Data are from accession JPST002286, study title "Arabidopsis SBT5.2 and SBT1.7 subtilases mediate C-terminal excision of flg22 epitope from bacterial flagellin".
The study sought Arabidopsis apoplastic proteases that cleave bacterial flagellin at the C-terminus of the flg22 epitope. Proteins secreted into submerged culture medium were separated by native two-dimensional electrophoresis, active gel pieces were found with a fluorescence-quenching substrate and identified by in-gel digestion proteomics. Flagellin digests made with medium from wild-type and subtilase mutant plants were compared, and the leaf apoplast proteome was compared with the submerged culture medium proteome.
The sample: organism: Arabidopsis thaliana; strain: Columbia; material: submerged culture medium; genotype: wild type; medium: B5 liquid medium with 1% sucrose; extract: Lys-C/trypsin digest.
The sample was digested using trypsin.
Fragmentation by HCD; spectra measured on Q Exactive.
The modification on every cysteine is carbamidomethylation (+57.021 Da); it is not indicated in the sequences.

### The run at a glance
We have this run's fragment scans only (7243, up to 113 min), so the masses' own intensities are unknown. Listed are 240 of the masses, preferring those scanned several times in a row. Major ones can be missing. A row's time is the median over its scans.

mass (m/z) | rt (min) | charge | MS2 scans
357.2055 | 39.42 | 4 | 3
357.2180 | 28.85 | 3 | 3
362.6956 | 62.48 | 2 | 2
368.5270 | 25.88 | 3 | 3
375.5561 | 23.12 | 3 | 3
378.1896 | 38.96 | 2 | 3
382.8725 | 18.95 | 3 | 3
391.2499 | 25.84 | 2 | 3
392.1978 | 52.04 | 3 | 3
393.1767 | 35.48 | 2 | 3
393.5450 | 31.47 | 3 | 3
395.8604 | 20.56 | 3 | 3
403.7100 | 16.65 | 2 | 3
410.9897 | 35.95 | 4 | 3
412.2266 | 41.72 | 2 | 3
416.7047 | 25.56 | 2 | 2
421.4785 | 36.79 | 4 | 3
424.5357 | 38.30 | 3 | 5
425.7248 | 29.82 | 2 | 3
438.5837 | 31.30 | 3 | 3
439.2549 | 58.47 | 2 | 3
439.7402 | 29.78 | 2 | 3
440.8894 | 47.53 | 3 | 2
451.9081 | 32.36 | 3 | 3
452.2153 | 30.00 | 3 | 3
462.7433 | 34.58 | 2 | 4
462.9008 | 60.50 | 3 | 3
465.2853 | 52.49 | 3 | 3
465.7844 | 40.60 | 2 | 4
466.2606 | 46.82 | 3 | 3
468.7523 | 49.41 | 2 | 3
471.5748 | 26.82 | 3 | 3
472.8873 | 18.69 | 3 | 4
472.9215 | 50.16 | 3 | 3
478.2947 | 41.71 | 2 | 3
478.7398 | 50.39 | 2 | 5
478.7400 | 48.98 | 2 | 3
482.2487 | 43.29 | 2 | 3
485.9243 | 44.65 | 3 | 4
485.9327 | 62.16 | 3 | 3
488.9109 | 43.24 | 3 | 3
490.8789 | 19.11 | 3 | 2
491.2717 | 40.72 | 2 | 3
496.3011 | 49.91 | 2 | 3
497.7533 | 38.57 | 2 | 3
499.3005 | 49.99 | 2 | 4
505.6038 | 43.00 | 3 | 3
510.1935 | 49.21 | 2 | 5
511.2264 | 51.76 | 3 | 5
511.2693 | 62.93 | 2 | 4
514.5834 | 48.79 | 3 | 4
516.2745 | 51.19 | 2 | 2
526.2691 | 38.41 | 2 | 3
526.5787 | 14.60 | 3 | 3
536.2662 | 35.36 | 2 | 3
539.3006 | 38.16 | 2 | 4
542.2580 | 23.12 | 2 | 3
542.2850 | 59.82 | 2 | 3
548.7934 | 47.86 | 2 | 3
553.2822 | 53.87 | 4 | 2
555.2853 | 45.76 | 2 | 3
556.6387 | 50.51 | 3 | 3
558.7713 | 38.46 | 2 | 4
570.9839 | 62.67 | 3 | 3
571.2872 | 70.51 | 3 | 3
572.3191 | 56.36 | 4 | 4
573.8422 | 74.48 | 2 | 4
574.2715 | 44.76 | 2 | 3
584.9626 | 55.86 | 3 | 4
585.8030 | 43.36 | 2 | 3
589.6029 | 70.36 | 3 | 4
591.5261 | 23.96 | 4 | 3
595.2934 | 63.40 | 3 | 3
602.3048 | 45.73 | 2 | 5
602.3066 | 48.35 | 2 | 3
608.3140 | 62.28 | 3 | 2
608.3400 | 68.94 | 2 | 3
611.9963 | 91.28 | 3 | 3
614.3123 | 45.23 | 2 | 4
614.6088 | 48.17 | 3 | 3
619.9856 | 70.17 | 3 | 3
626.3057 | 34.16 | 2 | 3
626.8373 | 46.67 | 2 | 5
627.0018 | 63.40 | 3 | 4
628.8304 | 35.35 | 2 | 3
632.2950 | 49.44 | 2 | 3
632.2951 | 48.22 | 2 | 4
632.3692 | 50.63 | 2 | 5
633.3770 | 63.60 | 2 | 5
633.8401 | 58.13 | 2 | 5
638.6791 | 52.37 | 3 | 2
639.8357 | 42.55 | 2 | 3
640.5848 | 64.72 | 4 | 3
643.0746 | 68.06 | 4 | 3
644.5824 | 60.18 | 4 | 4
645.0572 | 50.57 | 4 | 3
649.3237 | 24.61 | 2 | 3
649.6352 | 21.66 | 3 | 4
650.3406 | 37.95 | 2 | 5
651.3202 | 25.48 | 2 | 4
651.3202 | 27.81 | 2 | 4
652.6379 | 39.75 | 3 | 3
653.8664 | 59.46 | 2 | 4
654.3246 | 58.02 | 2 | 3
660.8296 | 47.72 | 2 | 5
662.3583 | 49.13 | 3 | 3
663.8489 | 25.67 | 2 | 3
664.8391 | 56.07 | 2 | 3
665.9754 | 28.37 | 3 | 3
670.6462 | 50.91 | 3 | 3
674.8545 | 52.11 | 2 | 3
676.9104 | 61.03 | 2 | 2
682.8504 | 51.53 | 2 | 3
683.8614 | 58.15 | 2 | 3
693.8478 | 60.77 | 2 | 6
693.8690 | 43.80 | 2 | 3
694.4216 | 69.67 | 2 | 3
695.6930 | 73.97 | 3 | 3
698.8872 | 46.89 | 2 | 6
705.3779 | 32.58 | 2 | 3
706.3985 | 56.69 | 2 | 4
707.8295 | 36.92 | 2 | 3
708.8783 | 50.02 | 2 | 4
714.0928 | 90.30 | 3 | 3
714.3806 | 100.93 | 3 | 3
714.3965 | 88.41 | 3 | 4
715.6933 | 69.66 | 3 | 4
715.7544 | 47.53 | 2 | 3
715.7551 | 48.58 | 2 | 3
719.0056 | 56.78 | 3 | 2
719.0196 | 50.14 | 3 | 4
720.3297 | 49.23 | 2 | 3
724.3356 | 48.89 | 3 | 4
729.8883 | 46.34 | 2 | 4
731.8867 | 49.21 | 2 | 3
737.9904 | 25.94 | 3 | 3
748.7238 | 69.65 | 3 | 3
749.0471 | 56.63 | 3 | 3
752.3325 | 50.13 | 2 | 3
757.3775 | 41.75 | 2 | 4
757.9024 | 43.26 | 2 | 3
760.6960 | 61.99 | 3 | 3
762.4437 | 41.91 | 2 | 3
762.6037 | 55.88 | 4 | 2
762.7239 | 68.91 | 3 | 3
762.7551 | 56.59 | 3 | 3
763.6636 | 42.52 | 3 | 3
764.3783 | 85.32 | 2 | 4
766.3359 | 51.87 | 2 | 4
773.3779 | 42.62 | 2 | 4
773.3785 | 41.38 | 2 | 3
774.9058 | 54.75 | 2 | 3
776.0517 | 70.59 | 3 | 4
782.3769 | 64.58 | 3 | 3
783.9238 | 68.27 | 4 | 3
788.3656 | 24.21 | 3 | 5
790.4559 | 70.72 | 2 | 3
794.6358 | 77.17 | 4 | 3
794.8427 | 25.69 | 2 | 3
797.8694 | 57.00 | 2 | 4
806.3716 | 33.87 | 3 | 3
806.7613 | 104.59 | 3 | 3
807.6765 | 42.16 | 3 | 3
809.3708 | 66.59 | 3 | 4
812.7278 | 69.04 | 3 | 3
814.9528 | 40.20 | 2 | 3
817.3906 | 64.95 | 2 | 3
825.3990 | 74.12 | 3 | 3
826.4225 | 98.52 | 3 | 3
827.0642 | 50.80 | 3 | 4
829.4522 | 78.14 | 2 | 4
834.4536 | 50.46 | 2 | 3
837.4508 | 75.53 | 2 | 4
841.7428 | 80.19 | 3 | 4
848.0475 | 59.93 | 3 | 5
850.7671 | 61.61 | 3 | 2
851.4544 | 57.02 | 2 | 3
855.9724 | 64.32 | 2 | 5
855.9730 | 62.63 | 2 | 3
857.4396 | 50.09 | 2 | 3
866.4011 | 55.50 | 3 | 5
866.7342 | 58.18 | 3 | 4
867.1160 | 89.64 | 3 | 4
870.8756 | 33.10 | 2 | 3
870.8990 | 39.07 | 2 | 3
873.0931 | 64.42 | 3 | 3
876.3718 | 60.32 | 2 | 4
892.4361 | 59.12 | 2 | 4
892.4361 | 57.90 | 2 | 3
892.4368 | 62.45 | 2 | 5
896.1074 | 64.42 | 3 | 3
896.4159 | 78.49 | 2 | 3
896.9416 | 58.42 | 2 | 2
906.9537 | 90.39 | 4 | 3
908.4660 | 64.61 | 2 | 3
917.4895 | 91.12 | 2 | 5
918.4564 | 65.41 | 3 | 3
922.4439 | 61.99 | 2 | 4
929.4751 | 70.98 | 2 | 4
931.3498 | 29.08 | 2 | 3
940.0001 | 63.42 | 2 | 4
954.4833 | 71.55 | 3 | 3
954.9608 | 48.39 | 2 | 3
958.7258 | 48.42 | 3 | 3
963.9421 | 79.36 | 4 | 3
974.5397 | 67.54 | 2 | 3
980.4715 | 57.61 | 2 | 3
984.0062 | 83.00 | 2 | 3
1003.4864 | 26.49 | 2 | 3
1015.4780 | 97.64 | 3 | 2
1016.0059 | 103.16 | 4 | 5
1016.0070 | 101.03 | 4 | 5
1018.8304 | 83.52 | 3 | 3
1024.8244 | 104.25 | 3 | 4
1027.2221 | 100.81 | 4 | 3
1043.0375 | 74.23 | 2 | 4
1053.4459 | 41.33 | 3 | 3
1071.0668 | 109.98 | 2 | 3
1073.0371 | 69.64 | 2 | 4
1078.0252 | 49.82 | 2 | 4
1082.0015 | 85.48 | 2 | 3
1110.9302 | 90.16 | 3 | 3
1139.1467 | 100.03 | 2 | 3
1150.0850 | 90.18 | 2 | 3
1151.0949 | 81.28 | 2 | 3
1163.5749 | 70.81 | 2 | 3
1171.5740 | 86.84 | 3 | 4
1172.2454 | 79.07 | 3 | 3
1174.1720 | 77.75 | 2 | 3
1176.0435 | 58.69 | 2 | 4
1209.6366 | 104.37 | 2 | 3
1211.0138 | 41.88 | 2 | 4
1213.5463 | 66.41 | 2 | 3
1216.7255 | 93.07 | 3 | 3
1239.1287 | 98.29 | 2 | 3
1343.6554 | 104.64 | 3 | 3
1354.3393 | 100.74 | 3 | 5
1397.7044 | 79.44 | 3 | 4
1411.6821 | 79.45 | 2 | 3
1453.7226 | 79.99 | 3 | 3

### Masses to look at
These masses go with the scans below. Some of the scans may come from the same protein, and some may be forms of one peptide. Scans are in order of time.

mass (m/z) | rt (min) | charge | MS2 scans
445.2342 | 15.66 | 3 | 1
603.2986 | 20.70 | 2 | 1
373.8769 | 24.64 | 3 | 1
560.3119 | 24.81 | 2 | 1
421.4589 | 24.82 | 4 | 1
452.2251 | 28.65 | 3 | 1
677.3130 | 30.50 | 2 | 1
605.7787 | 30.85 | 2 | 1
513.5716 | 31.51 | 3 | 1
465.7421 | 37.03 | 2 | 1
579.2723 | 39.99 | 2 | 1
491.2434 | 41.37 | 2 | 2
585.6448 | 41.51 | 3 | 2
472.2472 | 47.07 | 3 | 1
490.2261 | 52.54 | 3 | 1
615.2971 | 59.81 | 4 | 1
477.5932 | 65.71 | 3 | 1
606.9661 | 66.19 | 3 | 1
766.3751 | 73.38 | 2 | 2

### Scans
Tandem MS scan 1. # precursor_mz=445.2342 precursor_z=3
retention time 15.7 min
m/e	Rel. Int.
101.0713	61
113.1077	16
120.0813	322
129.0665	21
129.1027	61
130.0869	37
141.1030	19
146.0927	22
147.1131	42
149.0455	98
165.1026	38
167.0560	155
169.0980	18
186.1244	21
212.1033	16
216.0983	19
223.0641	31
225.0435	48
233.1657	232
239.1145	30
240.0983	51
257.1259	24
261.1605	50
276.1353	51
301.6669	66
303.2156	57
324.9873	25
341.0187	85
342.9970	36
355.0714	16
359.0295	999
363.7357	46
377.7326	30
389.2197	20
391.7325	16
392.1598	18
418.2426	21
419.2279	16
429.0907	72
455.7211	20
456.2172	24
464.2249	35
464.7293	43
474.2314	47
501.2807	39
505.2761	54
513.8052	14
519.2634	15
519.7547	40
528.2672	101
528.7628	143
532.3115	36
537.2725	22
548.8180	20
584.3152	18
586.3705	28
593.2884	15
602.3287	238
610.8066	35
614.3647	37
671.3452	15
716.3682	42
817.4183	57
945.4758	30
Fragment ions: 147.11 (y1 +K), 303.22 (y2 +R), 418.24 (y3 +D), 505.28 (y4 +S), 602.33 (y5 +P), 301.67 (y5^2), 716.37 (y6 +N), 817.42 (y7 +T), 945.48 (y8 +Q), 537.27 (y9^2 +Q), 610.81 (y10^2 +F), 261.16 (b2 +LF), 389.22 (b3 +Q), 129.10 (y1-18), 130.09 (y1-17), 584.32 (y5-18), 464.73 (y8-17^2), 528.27 (y9-18^2), 528.76 (y9-17^2), 233.17 (a2), 101.07 (imm Q), 120.08 (imm F)
Assignment: LFQQTNPSDRK (0.99)
From: At2g15220/F15A23.4 (At2g15220, Q9SKL6, Arabidopsis thaliana)

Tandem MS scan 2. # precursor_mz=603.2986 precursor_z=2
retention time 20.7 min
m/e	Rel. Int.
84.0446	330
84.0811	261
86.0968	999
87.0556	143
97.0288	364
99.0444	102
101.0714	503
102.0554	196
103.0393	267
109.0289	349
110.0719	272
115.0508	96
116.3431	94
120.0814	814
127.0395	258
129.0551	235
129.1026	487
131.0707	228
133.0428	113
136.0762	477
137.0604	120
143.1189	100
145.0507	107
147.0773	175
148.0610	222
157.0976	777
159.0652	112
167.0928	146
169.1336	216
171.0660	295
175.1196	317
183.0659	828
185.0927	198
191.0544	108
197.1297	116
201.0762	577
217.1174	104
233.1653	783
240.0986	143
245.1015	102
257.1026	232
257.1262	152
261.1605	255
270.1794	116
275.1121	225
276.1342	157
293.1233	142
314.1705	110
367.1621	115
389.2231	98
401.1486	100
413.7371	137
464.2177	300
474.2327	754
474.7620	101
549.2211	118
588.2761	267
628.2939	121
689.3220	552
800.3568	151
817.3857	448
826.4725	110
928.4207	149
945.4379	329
Compared with scan 1, the neutral mass is about 128.10 Da lighter. The peaks in common include scan 1's b2 and b3. Moved by the same mass: scan 1's y2 to 175.12 (y1 here), y5 to 474.23 (y4 here), y6 to 588.28 (y5 here), y7 to 689.32 (y6 here), y8 to 817.39 (y7 here).
Fragment ions: 175.12 (y1 +R), 474.23 (y4 +PSD), 588.28 (y5 +N), 689.32 (y6 +T), 817.39 (y7 +Q), 945.44 (y8 +Q), 261.16 (b2 +LF), 389.22 (b3 +Q), 800.36 (y7-17), 928.42 (y8-17), 464.22 (y8-18^2), 233.17 (a2), 84.04 (imm Q-17), 86.10 (imm L/I), 87.06 (imm N), 101.07 (imm Q), 120.08 (imm F)
Assignment: LFQQTNPSDR (0.99)
From: At2g15220/F15A23.4 (At2g15220, Q9SKL6, Arabidopsis thaliana)

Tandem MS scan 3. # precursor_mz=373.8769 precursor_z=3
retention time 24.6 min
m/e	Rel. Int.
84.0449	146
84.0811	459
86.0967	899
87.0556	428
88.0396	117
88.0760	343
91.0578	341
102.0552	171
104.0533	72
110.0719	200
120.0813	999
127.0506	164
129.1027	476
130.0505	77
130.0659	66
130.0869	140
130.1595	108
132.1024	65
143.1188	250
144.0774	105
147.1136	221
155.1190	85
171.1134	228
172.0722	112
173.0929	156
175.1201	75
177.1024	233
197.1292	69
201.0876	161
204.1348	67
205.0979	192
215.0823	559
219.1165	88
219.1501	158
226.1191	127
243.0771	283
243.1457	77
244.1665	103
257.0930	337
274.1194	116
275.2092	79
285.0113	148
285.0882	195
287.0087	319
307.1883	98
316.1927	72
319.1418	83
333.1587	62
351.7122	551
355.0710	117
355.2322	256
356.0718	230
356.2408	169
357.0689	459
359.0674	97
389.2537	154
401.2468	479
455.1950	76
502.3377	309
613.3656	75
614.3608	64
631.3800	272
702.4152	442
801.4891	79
Fragment ions: 147.11 (y1 +K), 275.21 (y2 +K), 389.25 (y3 +N), 502.34 (y4 +L), 631.38 (y5 +E), 316.19 (y5^2), 702.42 (y6 +A), 351.71 (y6^2), 801.49 (y7 +V), 401.25 (y7^2), 172.07 (b2 +NG), 319.14 (b3 +F), 129.10 (y1-18), 130.09 (y1-17), 613.37 (y5-18), 307.19 (y5-18^2), 87.06 (a1), 144.08 (a2), 143.12 (int. VA-28), 171.11 (int. VA), 173.09 (int. AE-28), 177.10 (int. GF-28), 201.09 (int. AE), 205.10 (int. GF), 243.15 (int. NK), 84.04 (imm E-18), 84.08 (imm K-17), 86.10 (imm L/I), 102.06 (imm E), 120.08 (imm F)
Assignment: NGFVAELNKK (0.99)
From: At2g15220/F15A23.4 (At2g15220, Q9SKL6, Arabidopsis thaliana)

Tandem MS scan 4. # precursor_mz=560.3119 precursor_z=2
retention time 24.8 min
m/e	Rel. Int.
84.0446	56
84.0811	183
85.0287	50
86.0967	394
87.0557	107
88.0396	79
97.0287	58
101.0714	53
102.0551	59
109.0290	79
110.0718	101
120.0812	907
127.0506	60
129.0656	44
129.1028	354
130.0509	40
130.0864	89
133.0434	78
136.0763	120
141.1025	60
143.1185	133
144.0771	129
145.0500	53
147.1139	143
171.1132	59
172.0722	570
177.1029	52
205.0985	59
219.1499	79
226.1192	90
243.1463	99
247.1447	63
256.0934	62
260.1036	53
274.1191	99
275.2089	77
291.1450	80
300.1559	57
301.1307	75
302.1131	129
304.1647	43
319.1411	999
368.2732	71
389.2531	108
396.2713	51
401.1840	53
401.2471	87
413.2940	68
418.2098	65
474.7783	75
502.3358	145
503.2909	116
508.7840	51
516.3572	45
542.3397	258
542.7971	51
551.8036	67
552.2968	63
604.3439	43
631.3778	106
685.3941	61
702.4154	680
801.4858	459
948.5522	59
The same neutral mass as scan 3, in a different charge state and at about the same time. The peaks in common include that scan's y1, y2, y3, y4, y5, y6, y7 and y7^2.
Fragment ions: 147.11 (y1 +K), 275.21 (y2 +K), 389.25 (y3 +N), 502.34 (y4 +L), 631.38 (y5 +E), 702.42 (y6 +A), 801.49 (y7 +V), 401.25 (y7^2), 948.55 (y8 +F), 474.78 (y8^2), 503.29 (y9^2 +G), 172.07 (b2 +NG), 319.14 (b3 +F), 418.21 (b4 +V), 129.10 (y1-18), 130.09 (y1-17), 685.39 (y6-17), 301.13 (b3-18), 302.11 (b3-17), 401.18 (b4-17), 87.06 (a1), 144.08 (a2), 291.15 (a3), 551.80 (precursor-17^2), 143.12 (int. VA-28), 171.11 (int. VA), 177.10 (int. GF-28), 205.10 (int. GF), 219.15 (int. FV-28), 243.15 (int. NK), 247.14 (int. FV), 300.16 (int. VAE), 304.16 (int. GFV), 84.04 (imm E-18), 84.08 (imm K-17), 86.10 (imm L/I), 102.06 (imm E), 120.08 (imm F)
Assignment: NGFVAELNKK (0.99)
From: At2g15220/F15A23.4 (At2g15220, Q9SKL6, Arabidopsis thaliana)

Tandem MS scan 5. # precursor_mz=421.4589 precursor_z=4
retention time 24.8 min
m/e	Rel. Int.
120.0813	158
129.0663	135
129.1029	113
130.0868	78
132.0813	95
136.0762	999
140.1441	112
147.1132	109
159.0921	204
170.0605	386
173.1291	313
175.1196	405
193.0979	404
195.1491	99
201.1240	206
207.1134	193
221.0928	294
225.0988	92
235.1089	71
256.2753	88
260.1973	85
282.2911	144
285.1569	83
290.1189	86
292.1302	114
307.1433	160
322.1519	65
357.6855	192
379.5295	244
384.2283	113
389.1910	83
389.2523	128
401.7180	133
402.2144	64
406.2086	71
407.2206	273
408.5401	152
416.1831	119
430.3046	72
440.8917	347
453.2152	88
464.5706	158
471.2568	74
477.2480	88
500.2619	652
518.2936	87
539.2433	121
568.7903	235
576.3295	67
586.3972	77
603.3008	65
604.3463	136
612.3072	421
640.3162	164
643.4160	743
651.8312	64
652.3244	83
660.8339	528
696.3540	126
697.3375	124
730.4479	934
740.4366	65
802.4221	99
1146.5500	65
Fragment ions: 175.12 (y1 +R), 357.69 (y7^2), 407.22 (y8^2 +V), 500.26 (y9^2 +W), 568.79 (y10^2 +H), 379.53 (y10^3), 612.31 (y11^2 +S), 408.54 (y11^3), 660.83 (y12^2 +P), 440.89 (y12^3), 696.35 (y13^2 +A), 464.57 (y13^3), 129.07 (b2 +AG), 292.13 (b3 +Y), 697.34 (b14^2), 640.32 (y6-17), 603.30 (y11-18^2), 651.83 (y12-18^2), 652.32 (y12-17^2), 193.10 (int. GY-28), 207.11 (int. YA-28), 221.09 (int. GY), 225.10 (int. SH), 235.11 (int. YA), 322.15 (int. PSH), 136.08 (imm Y), 159.09 (imm W)
Assignment: AGYAPSHWVGPGRGDR (0.99)
From: At2g15220/F15A23.4 (At2g15220, Q9SKL6, Arabidopsis thaliana)

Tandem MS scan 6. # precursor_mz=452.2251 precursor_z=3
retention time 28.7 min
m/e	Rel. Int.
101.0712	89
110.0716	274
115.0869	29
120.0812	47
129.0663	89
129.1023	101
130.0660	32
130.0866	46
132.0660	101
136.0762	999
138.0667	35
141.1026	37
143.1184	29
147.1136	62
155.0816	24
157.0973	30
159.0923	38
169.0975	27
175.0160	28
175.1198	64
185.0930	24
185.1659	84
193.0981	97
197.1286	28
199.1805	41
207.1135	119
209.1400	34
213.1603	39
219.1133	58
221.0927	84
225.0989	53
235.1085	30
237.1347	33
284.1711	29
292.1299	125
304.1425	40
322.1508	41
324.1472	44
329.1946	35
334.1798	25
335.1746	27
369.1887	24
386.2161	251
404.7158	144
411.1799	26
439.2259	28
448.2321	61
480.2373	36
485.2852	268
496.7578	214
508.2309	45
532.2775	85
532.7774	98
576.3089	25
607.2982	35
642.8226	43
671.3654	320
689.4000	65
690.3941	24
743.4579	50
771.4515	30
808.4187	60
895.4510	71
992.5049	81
Compared with scan 5, the neutral mass is about 328.15 Da lighter. Recurring here: that scan's b2, b3 and y1. Moved by the same mass, divided by the ion's charge: scan 5's y10^2 to 404.72 (y7^2 here), y11^2 to 448.23 (y8^2 here), y12^2 to 496.76 (y9^2 here), y13^2 to 532.28 (y10^2 here).
Fragment ions: 175.12 (y1 +R), 329.19 (y3 +PG), 386.22 (y4 +G), 485.29 (y5 +V), 671.37 (y6 +W), 808.42 (y7 +H), 404.72 (y7^2), 895.45 (y8 +S), 448.23 (y8^2), 992.50 (y9 +P), 496.76 (y9^2), 532.28 (y10^2 +A), 129.07 (b2 +AG), 292.13 (b3 +Y), 369.19 (y4-17), 439.23 (y8-18^2), 101.07 (a2), 129.10 (int. VG-28), 141.10 (int. AP-28), 155.08 (int. GP), 157.10 (int. VG), 169.10 (int. AP), 185.09 (int. PS), 193.10 (int. GY-28), 207.11 (int. YA-28), 221.09 (int. GY), 225.10 (int. SH), 235.11 (int. YA), 304.14 (int. PSH-18), 322.15 (int. PSH), 324.15 (int. HW), 411.18 (int. SHW), 480.24 (int. HWVG), 508.23 (int. PSHW), 607.30 (int. PSHWV), 110.07 (imm H), 136.08 (imm Y), 159.09 (imm W), 532.78 (y10^2 M+1)
Assignment: AGYAPSHWVGPGR (0.99)
From: At2g15220/F15A23.4 (At2g15220, Q9SKL6, Arabidopsis thaliana)

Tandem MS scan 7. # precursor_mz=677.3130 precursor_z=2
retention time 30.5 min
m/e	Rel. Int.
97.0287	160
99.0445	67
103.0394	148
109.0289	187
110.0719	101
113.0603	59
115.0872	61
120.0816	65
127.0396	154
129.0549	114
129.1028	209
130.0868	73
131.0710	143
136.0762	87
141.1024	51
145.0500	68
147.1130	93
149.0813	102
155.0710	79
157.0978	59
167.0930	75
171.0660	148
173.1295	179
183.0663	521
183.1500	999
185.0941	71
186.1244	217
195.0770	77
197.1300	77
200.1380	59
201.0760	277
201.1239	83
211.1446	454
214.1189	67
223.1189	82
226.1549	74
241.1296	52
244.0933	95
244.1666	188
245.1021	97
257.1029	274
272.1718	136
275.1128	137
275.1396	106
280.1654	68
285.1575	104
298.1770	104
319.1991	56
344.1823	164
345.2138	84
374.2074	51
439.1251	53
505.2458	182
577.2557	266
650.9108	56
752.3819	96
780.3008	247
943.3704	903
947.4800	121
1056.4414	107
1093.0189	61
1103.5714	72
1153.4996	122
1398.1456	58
Fragment ions: 147.11 (y1 +K), 244.17 (y2 +P), 345.21 (y3 +T), 505.25 (y4 +C), 780.30 (y6 +CD), 943.37 (y7 +Y), 1056.44 (y8 +I), 1153.50 (y9 +P), 577.26 (y9^2), 201.12 (b2 +LS), 298.18 (b3 +P), 129.10 (y1-18), 130.09 (y1-17), 226.15 (y2-18), 280.17 (b3-18), 173.13 (a2), 374.21 (int. PIY), 136.08 (imm Y)
Assignment: LSPIYCDCTPK (0.99)
From: Defensin-like protein 249 (SCRL7, P82626, Arabidopsis thaliana)

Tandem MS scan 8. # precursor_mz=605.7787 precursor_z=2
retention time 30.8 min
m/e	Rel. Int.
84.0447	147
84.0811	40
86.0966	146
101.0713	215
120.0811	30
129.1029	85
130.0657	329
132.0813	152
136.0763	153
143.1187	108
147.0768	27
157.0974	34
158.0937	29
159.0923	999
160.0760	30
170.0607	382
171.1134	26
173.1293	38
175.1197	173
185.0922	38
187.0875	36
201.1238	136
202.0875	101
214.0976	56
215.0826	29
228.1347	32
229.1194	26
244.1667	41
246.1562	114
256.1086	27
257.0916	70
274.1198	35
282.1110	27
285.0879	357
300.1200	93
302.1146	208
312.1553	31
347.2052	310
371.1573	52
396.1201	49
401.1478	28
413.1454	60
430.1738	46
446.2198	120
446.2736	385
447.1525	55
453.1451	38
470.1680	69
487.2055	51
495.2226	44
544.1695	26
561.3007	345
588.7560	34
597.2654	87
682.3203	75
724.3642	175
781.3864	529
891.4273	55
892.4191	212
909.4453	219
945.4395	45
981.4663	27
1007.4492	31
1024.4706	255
Fragment ions: 175.12 (y1 +R), 246.16 (y2 +A), 347.21 (y3 +T), 446.27 (y4 +V), 561.30 (y5 +D), 724.36 (y6 +Y), 781.39 (y7 +G), 909.45 (y8 +Q), 1024.47 (y9 +D), 302.11 (b2 +WD), 430.17 (b3 +Q), 158.09 (y1-17), 891.43 (y8-18), 892.42 (y8-17), 446.22 (y8-18^2), 1007.45 (y9-17), 413.15 (b3-17), 470.17 (b4-17), 274.12 (a2), 597.27 (precursor-17^2), 173.13 (int. VT-28), 201.12 (int. VT), 84.04 (imm Q-17), 101.07 (imm Q), 136.08 (imm Y), 159.09 (imm W)
Assignment: WDQGYDVTAR (0.99)
From: At2g15220/F15A23.4 (At2g15220, Q9SKL6, Arabidopsis thaliana)

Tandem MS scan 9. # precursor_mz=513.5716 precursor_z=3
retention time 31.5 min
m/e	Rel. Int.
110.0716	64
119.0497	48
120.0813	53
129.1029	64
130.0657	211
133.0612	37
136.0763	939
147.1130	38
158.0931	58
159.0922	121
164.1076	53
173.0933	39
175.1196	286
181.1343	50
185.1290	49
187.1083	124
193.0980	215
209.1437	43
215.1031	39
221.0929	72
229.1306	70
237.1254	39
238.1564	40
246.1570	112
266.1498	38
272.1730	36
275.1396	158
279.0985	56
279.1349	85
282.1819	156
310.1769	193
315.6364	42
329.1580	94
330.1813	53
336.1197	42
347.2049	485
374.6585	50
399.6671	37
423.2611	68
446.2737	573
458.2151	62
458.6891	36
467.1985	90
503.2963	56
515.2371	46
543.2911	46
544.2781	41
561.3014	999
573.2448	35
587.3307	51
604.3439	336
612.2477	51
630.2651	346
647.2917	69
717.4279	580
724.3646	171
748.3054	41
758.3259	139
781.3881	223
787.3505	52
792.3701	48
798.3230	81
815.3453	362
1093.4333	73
Compared with scan 8, the neutral mass is about 328.15 Da heavier. Shared peaks include scan 8's y1, y2, y3, y4, y5, y6 and y7. Shifted by that mass: that scan's b2 to 630.27 (b5 here), b3 to 758.33 (b6 here).
Fragment ions: 175.12 (y1 +R), 246.16 (y2 +A), 347.20 (y3 +T), 446.27 (y4 +V), 561.30 (y5 +D), 724.36 (y6 +Y), 781.39 (y7 +G), 329.16 (b3 +GDR), 515.24 (b4 +W), 630.27 (b5 +D), 315.64 (b5^2), 758.33 (b6 +Q), 815.35 (b7 +G), 1093.43 (b9 +YD), 158.09 (y1-17), 229.13 (y2-17), 330.18 (y3-17), 543.29 (y5-18), 544.28 (y5-17), 798.32 (b7-17), 399.67 (b7-17^2), 787.35 (a7), 173.09 (int. TA), 187.11 (int. DV-28), 193.10 (int. GY-28), 215.10 (int. DV), 221.09 (int. GY), 279.10 (int. YD), 336.12 (int. GYD), 458.22 (int. DRW), 573.24 (int. DRWD), 136.08 (imm Y), 159.09 (imm W)
Assignment: GDRWDQGYDVTAR (0.99)
From: At2g15220/F15A23.4 (At2g15220, Q9SKL6, Arabidopsis thaliana)

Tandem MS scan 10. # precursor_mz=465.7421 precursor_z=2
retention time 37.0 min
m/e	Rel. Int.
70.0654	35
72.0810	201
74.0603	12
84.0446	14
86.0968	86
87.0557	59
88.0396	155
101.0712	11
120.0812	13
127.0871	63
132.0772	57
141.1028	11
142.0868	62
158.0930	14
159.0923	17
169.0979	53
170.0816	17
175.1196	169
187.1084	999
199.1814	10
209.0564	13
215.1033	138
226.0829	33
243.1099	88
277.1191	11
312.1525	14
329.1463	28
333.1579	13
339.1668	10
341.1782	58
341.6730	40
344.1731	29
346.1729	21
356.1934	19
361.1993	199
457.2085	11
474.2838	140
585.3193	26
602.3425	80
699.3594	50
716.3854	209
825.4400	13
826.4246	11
Fragment ions: 175.12 (y1 +R), 361.20 (y2 +W), 474.28 (y3 +L), 602.34 (y4 +Q), 716.39 (y5 +N), 215.10 (b2 +DV), 329.15 (b3 +N), 457.21 (b4 +Q), 158.09 (y1-17), 344.17 (y2-17), 585.32 (y4-17), 699.36 (y5-17), 88.04 (a1), 187.11 (a2), 243.11 (int. NQ), 356.19 (int. NQL), 72.08 (imm V), 84.04 (imm Q-17), 86.10 (imm L/I), 87.06 (imm N), 101.07 (imm Q), 159.09 (imm W)
Assignment: DVNQLWR (0.99)
From: At2g15220/F15A23.4 (At2g15220, Q9SKL6, Arabidopsis thaliana)

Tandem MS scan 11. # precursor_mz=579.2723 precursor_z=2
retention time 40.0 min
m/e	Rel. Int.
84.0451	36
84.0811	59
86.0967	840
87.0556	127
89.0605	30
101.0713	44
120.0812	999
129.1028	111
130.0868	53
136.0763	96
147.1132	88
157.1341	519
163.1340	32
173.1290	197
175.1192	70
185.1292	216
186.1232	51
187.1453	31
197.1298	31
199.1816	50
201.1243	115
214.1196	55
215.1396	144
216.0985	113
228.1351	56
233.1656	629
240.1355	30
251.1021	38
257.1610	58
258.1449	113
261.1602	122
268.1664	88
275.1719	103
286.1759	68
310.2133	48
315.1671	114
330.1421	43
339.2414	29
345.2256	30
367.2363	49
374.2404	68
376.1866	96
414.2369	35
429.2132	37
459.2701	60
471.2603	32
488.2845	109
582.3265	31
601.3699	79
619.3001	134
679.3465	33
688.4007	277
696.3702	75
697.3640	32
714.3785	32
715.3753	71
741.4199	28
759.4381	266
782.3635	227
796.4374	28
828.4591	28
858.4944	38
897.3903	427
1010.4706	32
Fragment ions: 175.12 (y1 +R), 345.23 (y3 +GL), 459.27 (y4 +N), 619.30 (y5 +C), 782.36 (y6 +Y), 897.39 (y7 +D), 1010.47 (y8 +L), 261.16 (b2 +FL), 376.19 (b3 +D), 233.17 (a2), 86.10 (imm L/I), 87.06 (imm N), 120.08 (imm F), 136.08 (imm Y)
Assignment: FLDYCNGLR (0.99)
From: At2g15220/F15A23.4 (At2g15220, Q9SKL6, Arabidopsis thaliana)

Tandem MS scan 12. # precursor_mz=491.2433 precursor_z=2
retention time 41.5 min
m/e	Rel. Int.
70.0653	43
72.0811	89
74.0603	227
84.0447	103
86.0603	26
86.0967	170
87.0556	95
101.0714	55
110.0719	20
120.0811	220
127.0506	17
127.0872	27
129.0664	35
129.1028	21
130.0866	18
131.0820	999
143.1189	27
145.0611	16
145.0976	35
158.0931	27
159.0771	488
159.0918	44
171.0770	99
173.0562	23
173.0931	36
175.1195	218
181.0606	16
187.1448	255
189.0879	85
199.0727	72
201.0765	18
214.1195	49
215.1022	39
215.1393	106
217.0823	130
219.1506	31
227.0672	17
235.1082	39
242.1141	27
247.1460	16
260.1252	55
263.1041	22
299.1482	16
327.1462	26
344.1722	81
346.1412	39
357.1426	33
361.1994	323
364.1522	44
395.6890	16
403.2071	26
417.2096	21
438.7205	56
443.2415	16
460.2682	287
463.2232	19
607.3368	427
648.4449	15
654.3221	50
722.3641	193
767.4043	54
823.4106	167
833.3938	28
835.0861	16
Fragment ions: 175.12 (y1 +R), 361.20 (y2 +W), 460.27 (y3 +V), 607.34 (y4 +F), 722.36 (y5 +D), 823.41 (y6 +T), 159.08 (b2 +SA), 260.13 (b3 +T), 158.09 (y1-17), 344.17 (y2-17), 443.24 (y3-17), 403.21 (y6-18^2), 438.72 (y7-18^2), 242.11 (b3-18), 357.14 (b4-18), 131.08 (a2), 145.10 (int. AT-28), 173.09 (int. AT), 189.09 (int. TD-28), 199.07 (int. TD-18), 217.08 (int. TD), 219.15 (int. FV-28), 235.11 (int. DF-28), 247.15 (int. FV), 263.10 (int. DF), 346.14 (int. TDF-18), 364.15 (int. TDF), 463.22 (int. TDFV), 72.08 (imm V), 74.06 (imm T), 120.08 (imm F), 159.09 (imm W)
Assignment: SATDFVWR (0.99)
From: At2g15220/F15A23.4 (At2g15220, Q9SKL6, Arabidopsis thaliana)

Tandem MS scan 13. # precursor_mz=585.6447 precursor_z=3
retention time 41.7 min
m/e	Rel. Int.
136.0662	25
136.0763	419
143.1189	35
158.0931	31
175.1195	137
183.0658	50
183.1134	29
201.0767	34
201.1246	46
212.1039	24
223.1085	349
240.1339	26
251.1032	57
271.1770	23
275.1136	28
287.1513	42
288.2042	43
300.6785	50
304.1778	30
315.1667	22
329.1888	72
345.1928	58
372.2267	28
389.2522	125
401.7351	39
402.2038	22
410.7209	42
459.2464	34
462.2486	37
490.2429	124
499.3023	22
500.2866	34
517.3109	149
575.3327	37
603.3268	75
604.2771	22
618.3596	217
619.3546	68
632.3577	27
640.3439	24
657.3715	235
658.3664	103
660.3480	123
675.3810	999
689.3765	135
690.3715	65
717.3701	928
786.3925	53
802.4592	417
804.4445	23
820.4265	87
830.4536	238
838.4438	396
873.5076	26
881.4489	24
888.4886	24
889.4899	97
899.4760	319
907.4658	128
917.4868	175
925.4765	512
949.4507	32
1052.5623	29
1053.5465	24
Fragment ions: 175.12 (y1 +R), 288.20 (y2 +L), 389.25 (y3 +T), 517.31 (y4 +Q), 618.36 (y5 +T), 675.38 (y6 +G), 838.44 (y7 +Y), 925.48 (y8 +S), 304.18 (b2 +FR), 490.24 (b4 +GE), 603.33 (b5 +I), 660.35 (b6 +G), 717.37 (b7 +G), 830.45 (b8 +I), 917.49 (b9 +S), 459.25 (b9^2), 158.09 (y1-17), 271.18 (y2-17), 372.23 (y3-17), 499.30 (y4-18), 500.29 (y4-17), 300.68 (y5-18^2), 657.37 (y6-18), 329.19 (y6-18^2), 820.43 (y7-18), 410.72 (y7-18^2), 907.47 (y8-18), 287.15 (b2-17), 899.48 (b9-18), 462.25 (a4), 575.33 (a5), 632.36 (a6), 689.38 (a7), 802.46 (a8), 889.49 (a9), 183.11 (int. IS-18), 201.12 (int. IS), 223.11 (int. SY-28), 251.10 (int. SY), 315.17 (int. GGIS), 136.08 (imm Y)
Assignment: FRGEIGGISYGTQTLR (0.99)
From: At2g15220/F15A23.4 (At2g15220, Q9SKL6, Arabidopsis thaliana)

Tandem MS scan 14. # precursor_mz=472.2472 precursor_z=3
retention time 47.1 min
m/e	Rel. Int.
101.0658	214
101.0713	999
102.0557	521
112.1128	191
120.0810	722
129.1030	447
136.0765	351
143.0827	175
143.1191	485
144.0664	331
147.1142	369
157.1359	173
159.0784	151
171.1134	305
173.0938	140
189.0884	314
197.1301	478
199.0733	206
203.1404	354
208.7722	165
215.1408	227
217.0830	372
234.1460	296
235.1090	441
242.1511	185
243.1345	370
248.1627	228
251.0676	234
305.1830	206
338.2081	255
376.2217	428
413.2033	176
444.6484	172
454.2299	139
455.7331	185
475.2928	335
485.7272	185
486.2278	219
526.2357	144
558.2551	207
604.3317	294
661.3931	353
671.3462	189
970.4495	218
Fragment ions: no ion series assigned
Assignment: none found

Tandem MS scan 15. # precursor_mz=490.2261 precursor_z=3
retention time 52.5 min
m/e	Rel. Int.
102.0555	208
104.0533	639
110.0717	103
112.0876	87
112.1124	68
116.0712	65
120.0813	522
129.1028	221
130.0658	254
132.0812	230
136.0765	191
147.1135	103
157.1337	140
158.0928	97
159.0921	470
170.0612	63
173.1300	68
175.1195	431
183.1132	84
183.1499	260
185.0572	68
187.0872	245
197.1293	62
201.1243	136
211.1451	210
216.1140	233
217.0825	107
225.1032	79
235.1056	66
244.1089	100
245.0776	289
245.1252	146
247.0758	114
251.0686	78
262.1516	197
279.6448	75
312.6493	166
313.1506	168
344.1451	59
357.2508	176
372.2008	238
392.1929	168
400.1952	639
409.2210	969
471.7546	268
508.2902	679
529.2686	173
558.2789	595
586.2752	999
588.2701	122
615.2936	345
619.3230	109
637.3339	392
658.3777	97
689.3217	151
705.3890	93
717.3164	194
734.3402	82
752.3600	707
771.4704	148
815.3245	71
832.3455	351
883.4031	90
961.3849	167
Fragment ions: 175.12 (y1 +R), 262.15 (y2 +S), 409.22 (y3 +F), 508.29 (y4 +V), 637.33 (y5 +E), 752.36 (y6 +D), 883.40 (y7 +M), 400.20 (b4), 586.28 (b5 +W), 717.32 (b6 +M), 832.35 (b7 +D), 961.38 (b8 +E), 158.09 (y1-17), 245.13 (y2-17), 392.19 (y3-17), 619.32 (y5-18), 815.32 (b7-17), 372.20 (a4), 558.28 (a5), 689.32 (a6), 217.08 (int. DE-28), 245.08 (int. DE), 247.08 (int. MD), 344.15 (int. DEV), 102.06 (imm E), 104.05 (imm M), 112.09 (imm R-17), 120.08 (imm F), 159.09 (imm W)
Assignment: RDGAWMDEVFSR (0.99)
From: Probable cytosolic oligopeptidase A (CYOP, Q949P2, Arabidopsis thaliana)

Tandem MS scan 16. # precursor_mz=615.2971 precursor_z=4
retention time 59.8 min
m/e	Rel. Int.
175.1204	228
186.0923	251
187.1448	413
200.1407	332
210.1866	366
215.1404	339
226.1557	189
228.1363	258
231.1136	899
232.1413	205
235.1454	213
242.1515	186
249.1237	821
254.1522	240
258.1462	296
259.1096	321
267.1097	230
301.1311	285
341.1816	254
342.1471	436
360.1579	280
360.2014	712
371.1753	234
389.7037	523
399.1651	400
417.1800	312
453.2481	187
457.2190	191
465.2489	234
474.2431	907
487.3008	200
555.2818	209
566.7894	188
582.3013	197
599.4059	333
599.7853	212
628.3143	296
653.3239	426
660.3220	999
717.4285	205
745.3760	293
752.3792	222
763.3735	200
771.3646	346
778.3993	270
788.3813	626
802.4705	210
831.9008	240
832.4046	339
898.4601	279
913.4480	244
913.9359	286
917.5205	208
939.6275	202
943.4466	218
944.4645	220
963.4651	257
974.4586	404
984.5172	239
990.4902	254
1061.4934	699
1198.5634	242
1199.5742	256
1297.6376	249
Fragment ions: 175.12 (y1 +R), 232.14 (y2 +G), 360.20 (y4 +GA), 474.24 (y5 +N), 660.32 (y6 +W), 788.38 (y7 +Q), 974.46 (y8 +W), 1061.49 (y9 +S), 1198.56 (y10 +H), 599.79 (y10^2), 1297.64 (y11 +V), 763.37 (y13^2 +EV), 831.90 (y14^2 +H), 457.22 (y5-17), 771.36 (y7-17), 259.11 (b2-18), 360.16 (b3-18), 417.18 (b4-18), 249.12 (a2), 258.15 (int. TGV), 465.25 (int. HEVV), 832.40 (y14^2 M+1), 1199.57 (y10 M+1)
Assignment: EFTGVVYHEVVHSWQWNGAGR (0.99)
From: At2g15220/F15A23.4 (At2g15220, Q9SKL6, Arabidopsis thaliana)

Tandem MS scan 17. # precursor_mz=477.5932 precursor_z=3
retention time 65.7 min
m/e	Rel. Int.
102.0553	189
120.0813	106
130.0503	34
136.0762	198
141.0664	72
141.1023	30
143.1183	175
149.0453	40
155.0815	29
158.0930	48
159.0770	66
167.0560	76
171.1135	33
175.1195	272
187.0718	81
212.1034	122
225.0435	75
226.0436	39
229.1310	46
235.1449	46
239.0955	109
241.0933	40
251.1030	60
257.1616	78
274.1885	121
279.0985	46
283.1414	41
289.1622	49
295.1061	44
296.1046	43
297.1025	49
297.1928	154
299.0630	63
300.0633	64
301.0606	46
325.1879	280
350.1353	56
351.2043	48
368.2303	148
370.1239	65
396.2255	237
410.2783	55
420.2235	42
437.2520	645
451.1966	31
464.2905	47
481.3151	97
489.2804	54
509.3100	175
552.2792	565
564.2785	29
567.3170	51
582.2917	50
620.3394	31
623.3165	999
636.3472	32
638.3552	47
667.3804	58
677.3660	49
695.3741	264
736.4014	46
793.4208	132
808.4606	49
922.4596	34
Fragment ions: 175.12 (y1 +R), 274.19 (y2 +V), 437.25 (y3 +Y), 552.28 (y4 +D), 623.32 (y5 +A), 736.40 (y6 +I), 793.42 (y7 +G), 922.46 (y8 +E), 283.14 (b4), 396.23 (b5 +L), 509.31 (b6 +I), 638.36 (b7 +E), 695.37 (b8 +G), 808.46 (b9 +I), 158.09 (y1-17), 257.16 (y2-17), 420.22 (y3-17), 620.34 (b7-18), 677.37 (b8-18), 141.10 (a2), 368.23 (a5), 481.32 (a6), 667.38 (a8), 143.12 (int. GL-28), 155.08 (int. PG), 159.08 (int. EG-28), 171.11 (int. GL), 187.07 (int. EG), 212.10 (int. PGG), 251.10 (int. DY-28), 279.10 (int. DY), 325.19 (int. PGGL), 350.14 (int. ADY), 567.32 (int. PGGLIE), 102.06 (imm E), 136.08 (imm Y)
Assignment: APGGLIEGIADYVR (0.99)
From: At2g15220/F15A23.4 (At2g15220, Q9SKL6, Arabidopsis thaliana)

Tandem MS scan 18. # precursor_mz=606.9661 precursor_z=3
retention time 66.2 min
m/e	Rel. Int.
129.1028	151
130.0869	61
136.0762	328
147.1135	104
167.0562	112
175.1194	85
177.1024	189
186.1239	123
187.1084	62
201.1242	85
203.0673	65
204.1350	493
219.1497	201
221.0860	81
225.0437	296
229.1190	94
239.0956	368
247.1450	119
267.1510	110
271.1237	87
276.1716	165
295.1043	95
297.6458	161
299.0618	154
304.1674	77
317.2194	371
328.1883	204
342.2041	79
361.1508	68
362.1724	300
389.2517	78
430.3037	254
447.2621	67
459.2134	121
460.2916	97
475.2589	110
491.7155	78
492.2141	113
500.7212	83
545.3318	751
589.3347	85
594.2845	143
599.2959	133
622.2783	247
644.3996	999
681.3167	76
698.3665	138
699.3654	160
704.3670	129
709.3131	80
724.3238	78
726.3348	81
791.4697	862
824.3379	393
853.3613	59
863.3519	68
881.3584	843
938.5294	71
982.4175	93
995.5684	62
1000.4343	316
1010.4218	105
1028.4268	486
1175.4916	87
Fragment ions: 147.11 (y1 +K), 204.14 (y2 +G), 317.22 (y3 +L), 430.30 (y4 +L), 545.33 (y5 +D), 644.40 (y6 +V), 791.47 (y7 +F), 938.53 (y8 +F), 995.57 (y9 +G), 459.21 (b4), 622.28 (b5 +Y), 709.31 (b6 +S), 824.34 (b7 +D), 881.36 (b8 +G), 1028.43 (b9 +F), 1175.49 (b10 +F), 129.10 (y1-18), 130.09 (y1-17), 186.12 (y2-18), 187.11 (y2-17), 271.12 (b2-17), 863.35 (b8-18), 1010.42 (b9-18), 594.28 (a5), 681.32 (a6), 853.36 (a8), 1000.43 (a9), 201.12 (int. DL-28), 203.07 (int. SD), 219.15 (int. FV-28), 229.12 (int. DL), 247.15 (int. FV), 328.19 (int. VDL), 342.20 (int. DLL), 362.17 (int. FVD), 475.26 (int. FVDL), 136.08 (imm Y)
Assignment: MRNGYSDGFFVDLLGK (0.99)
From: At2g15220/F15A23.4 (At2g15220, Q9SKL6, Arabidopsis thaliana)

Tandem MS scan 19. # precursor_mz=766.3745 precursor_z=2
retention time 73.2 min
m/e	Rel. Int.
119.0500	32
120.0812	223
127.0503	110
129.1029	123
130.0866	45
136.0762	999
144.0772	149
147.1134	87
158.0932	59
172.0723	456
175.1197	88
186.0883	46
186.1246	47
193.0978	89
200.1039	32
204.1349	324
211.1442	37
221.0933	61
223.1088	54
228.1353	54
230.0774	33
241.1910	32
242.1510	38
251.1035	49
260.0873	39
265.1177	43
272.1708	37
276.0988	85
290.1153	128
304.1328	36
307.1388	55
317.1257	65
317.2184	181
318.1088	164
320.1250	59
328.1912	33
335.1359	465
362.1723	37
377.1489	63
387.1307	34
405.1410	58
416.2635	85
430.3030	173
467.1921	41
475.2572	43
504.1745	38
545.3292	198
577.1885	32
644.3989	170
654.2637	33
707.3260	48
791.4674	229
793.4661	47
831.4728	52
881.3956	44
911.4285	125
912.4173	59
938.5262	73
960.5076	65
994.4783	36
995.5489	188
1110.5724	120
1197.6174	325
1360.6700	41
Against scan 18, the neutral mass is about 287.14 Da lighter. Shared peaks include that scan's y2, y3, y4, y5, y6, y7, y8 and y9. Shifted by that mass: scan 18's b4 to 172.07 (b2 here), b5 to 335.14 (b3 here).
Fragment ions: 147.11 (y1 +K), 204.13 (y2 +G), 317.22 (y3 +L), 430.30 (y4 +L), 545.33 (y5 +D), 644.40 (y6 +V), 791.47 (y7 +F), 938.53 (y8 +F), 995.55 (y9 +G), 1110.57 (y10 +D), 1197.62 (y11 +S), 1360.67 (y12 +Y), 172.07 (b2 +NG), 335.14 (b3 +Y), 129.10 (y1-18), 130.09 (y1-17), 186.12 (y2-18), 317.13 (b3-18), 318.11 (b3-17), 405.14 (b4-17), 577.19 (b6-17), 144.08 (a2), 307.14 (a3), 193.10 (int. GY-28), 221.09 (int. GY), 223.11 (int. YS-28), 251.10 (int. YS), 260.09 (int. SDG), 320.13 (int. DGF), 362.17 (int. FVD), 467.19 (int. DGFF), 475.26 (int. FVDL), 120.08 (imm F), 136.08 (imm Y)
Assignment: NGYSDGFFVDLLGK (0.99)
From: At2g15220/F15A23.4 (At2g15220, Q9SKL6, Arabidopsis thaliana)

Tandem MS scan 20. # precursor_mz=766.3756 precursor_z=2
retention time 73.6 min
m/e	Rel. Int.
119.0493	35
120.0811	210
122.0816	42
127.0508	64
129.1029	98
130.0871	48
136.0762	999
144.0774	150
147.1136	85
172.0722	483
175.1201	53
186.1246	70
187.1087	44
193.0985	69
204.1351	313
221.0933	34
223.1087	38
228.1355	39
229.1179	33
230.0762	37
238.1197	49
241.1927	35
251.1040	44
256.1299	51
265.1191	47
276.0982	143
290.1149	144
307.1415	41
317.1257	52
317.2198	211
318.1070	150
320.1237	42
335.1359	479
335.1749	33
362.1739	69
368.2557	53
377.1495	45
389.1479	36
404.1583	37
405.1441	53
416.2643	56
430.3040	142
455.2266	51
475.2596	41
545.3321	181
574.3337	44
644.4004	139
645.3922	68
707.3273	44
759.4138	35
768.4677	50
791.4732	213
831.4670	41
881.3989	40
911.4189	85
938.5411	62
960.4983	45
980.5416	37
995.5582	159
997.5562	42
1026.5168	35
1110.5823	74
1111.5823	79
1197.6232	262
The same precursor as scan 19 and at about the same time. Shared peaks include that scan's y4, y5, y6, y7, y8, y9, y10 and y11.
Fragment ions: 147.11 (y1 +K), 204.14 (y2 +G), 317.22 (y3 +L), 430.30 (y4 +L), 545.33 (y5 +D), 644.40 (y6 +V), 791.47 (y7 +F), 938.54 (y8 +F), 995.56 (y9 +G), 1110.58 (y10 +D), 1197.62 (y11 +S), 172.07 (b2 +NG), 335.14 (b3 +Y), 129.10 (y1-18), 130.09 (y1-17), 186.12 (y2-18), 187.11 (y2-17), 317.13 (b3-18), 318.11 (b3-17), 404.16 (b4-18), 405.14 (b4-17), 144.08 (a2), 307.14 (a3), 193.10 (int. GY-28), 221.09 (int. GY), 223.11 (int. YS-28), 229.12 (int. DL), 251.10 (int. YS), 320.12 (int. DGF), 362.17 (int. FVD), 475.26 (int. FVDL), 120.08 (imm F), 136.08 (imm Y), 1111.58 (y10 M+1)
Assignment: NGYSDGFFVDLLGK (0.99)
From: At2g15220/F15A23.4 (At2g15220, Q9SKL6, Arabidopsis thaliana)

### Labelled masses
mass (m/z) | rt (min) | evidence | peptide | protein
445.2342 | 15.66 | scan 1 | LFQQTNPSDRK | At2g15220/F15A23.4 (Q9SKL6)
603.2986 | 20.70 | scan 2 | LFQQTNPSDR | At2g15220/F15A23.4 (Q9SKL6)
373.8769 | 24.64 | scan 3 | NGFVAELNKK | At2g15220/F15A23.4 (Q9SKL6)
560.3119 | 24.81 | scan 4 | NGFVAELNKK | At2g15220/F15A23.4 (Q9SKL6)
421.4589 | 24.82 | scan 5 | AGYAPSHWVGPGRGDR | At2g15220/F15A23.4 (Q9SKL6)
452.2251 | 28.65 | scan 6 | AGYAPSHWVGPGR | At2g15220/F15A23.4 (Q9SKL6)
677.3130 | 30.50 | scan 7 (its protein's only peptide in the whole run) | LSPIYCDCTPK | SCRL7 (rests on one peptide)
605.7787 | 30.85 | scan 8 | WDQGYDVTAR | At2g15220/F15A23.4 (Q9SKL6)
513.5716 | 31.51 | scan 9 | GDRWDQGYDVTAR | At2g15220/F15A23.4 (Q9SKL6)
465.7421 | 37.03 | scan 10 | DVNQLWR | At2g15220/F15A23.4 (Q9SKL6)
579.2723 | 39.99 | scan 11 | FLDYCNGLR | At2g15220/F15A23.4 (Q9SKL6)
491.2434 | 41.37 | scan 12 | SATDFVWR | At2g15220/F15A23.4 (Q9SKL6)
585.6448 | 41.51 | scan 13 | FRGEIGGISYGTQTLR | At2g15220/F15A23.4 (Q9SKL6)
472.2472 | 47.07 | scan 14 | unlabelled | -
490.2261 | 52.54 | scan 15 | RDGAWMDEVFSR | CYOP
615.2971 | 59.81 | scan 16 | EFTGVVYHEVVHSWQWNGAGR | At2g15220/F15A23.4 (Q9SKL6)
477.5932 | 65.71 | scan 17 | APGGLIEGIADYVR | At2g15220/F15A23.4 (Q9SKL6)
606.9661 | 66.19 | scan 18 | MRNGYSDGFFVDLLGK | At2g15220/F15A23.4 (Q9SKL6)
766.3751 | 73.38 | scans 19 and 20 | NGYSDGFFVDLLGK | At2g15220/F15A23.4 (Q9SKL6)

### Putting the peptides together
- Scans 1, 2, 3, 4, 5, 6, 8, 9, 10, 11, 12, 13, 16, 17, 18, 19 and 20: 15 peptides of At2g15220/F15A23.4 (At2g15220, Q9SKL6, Arabidopsis thaliana). These scans cover residues 39-73, 113-147 and 150-217 of its 225 residues.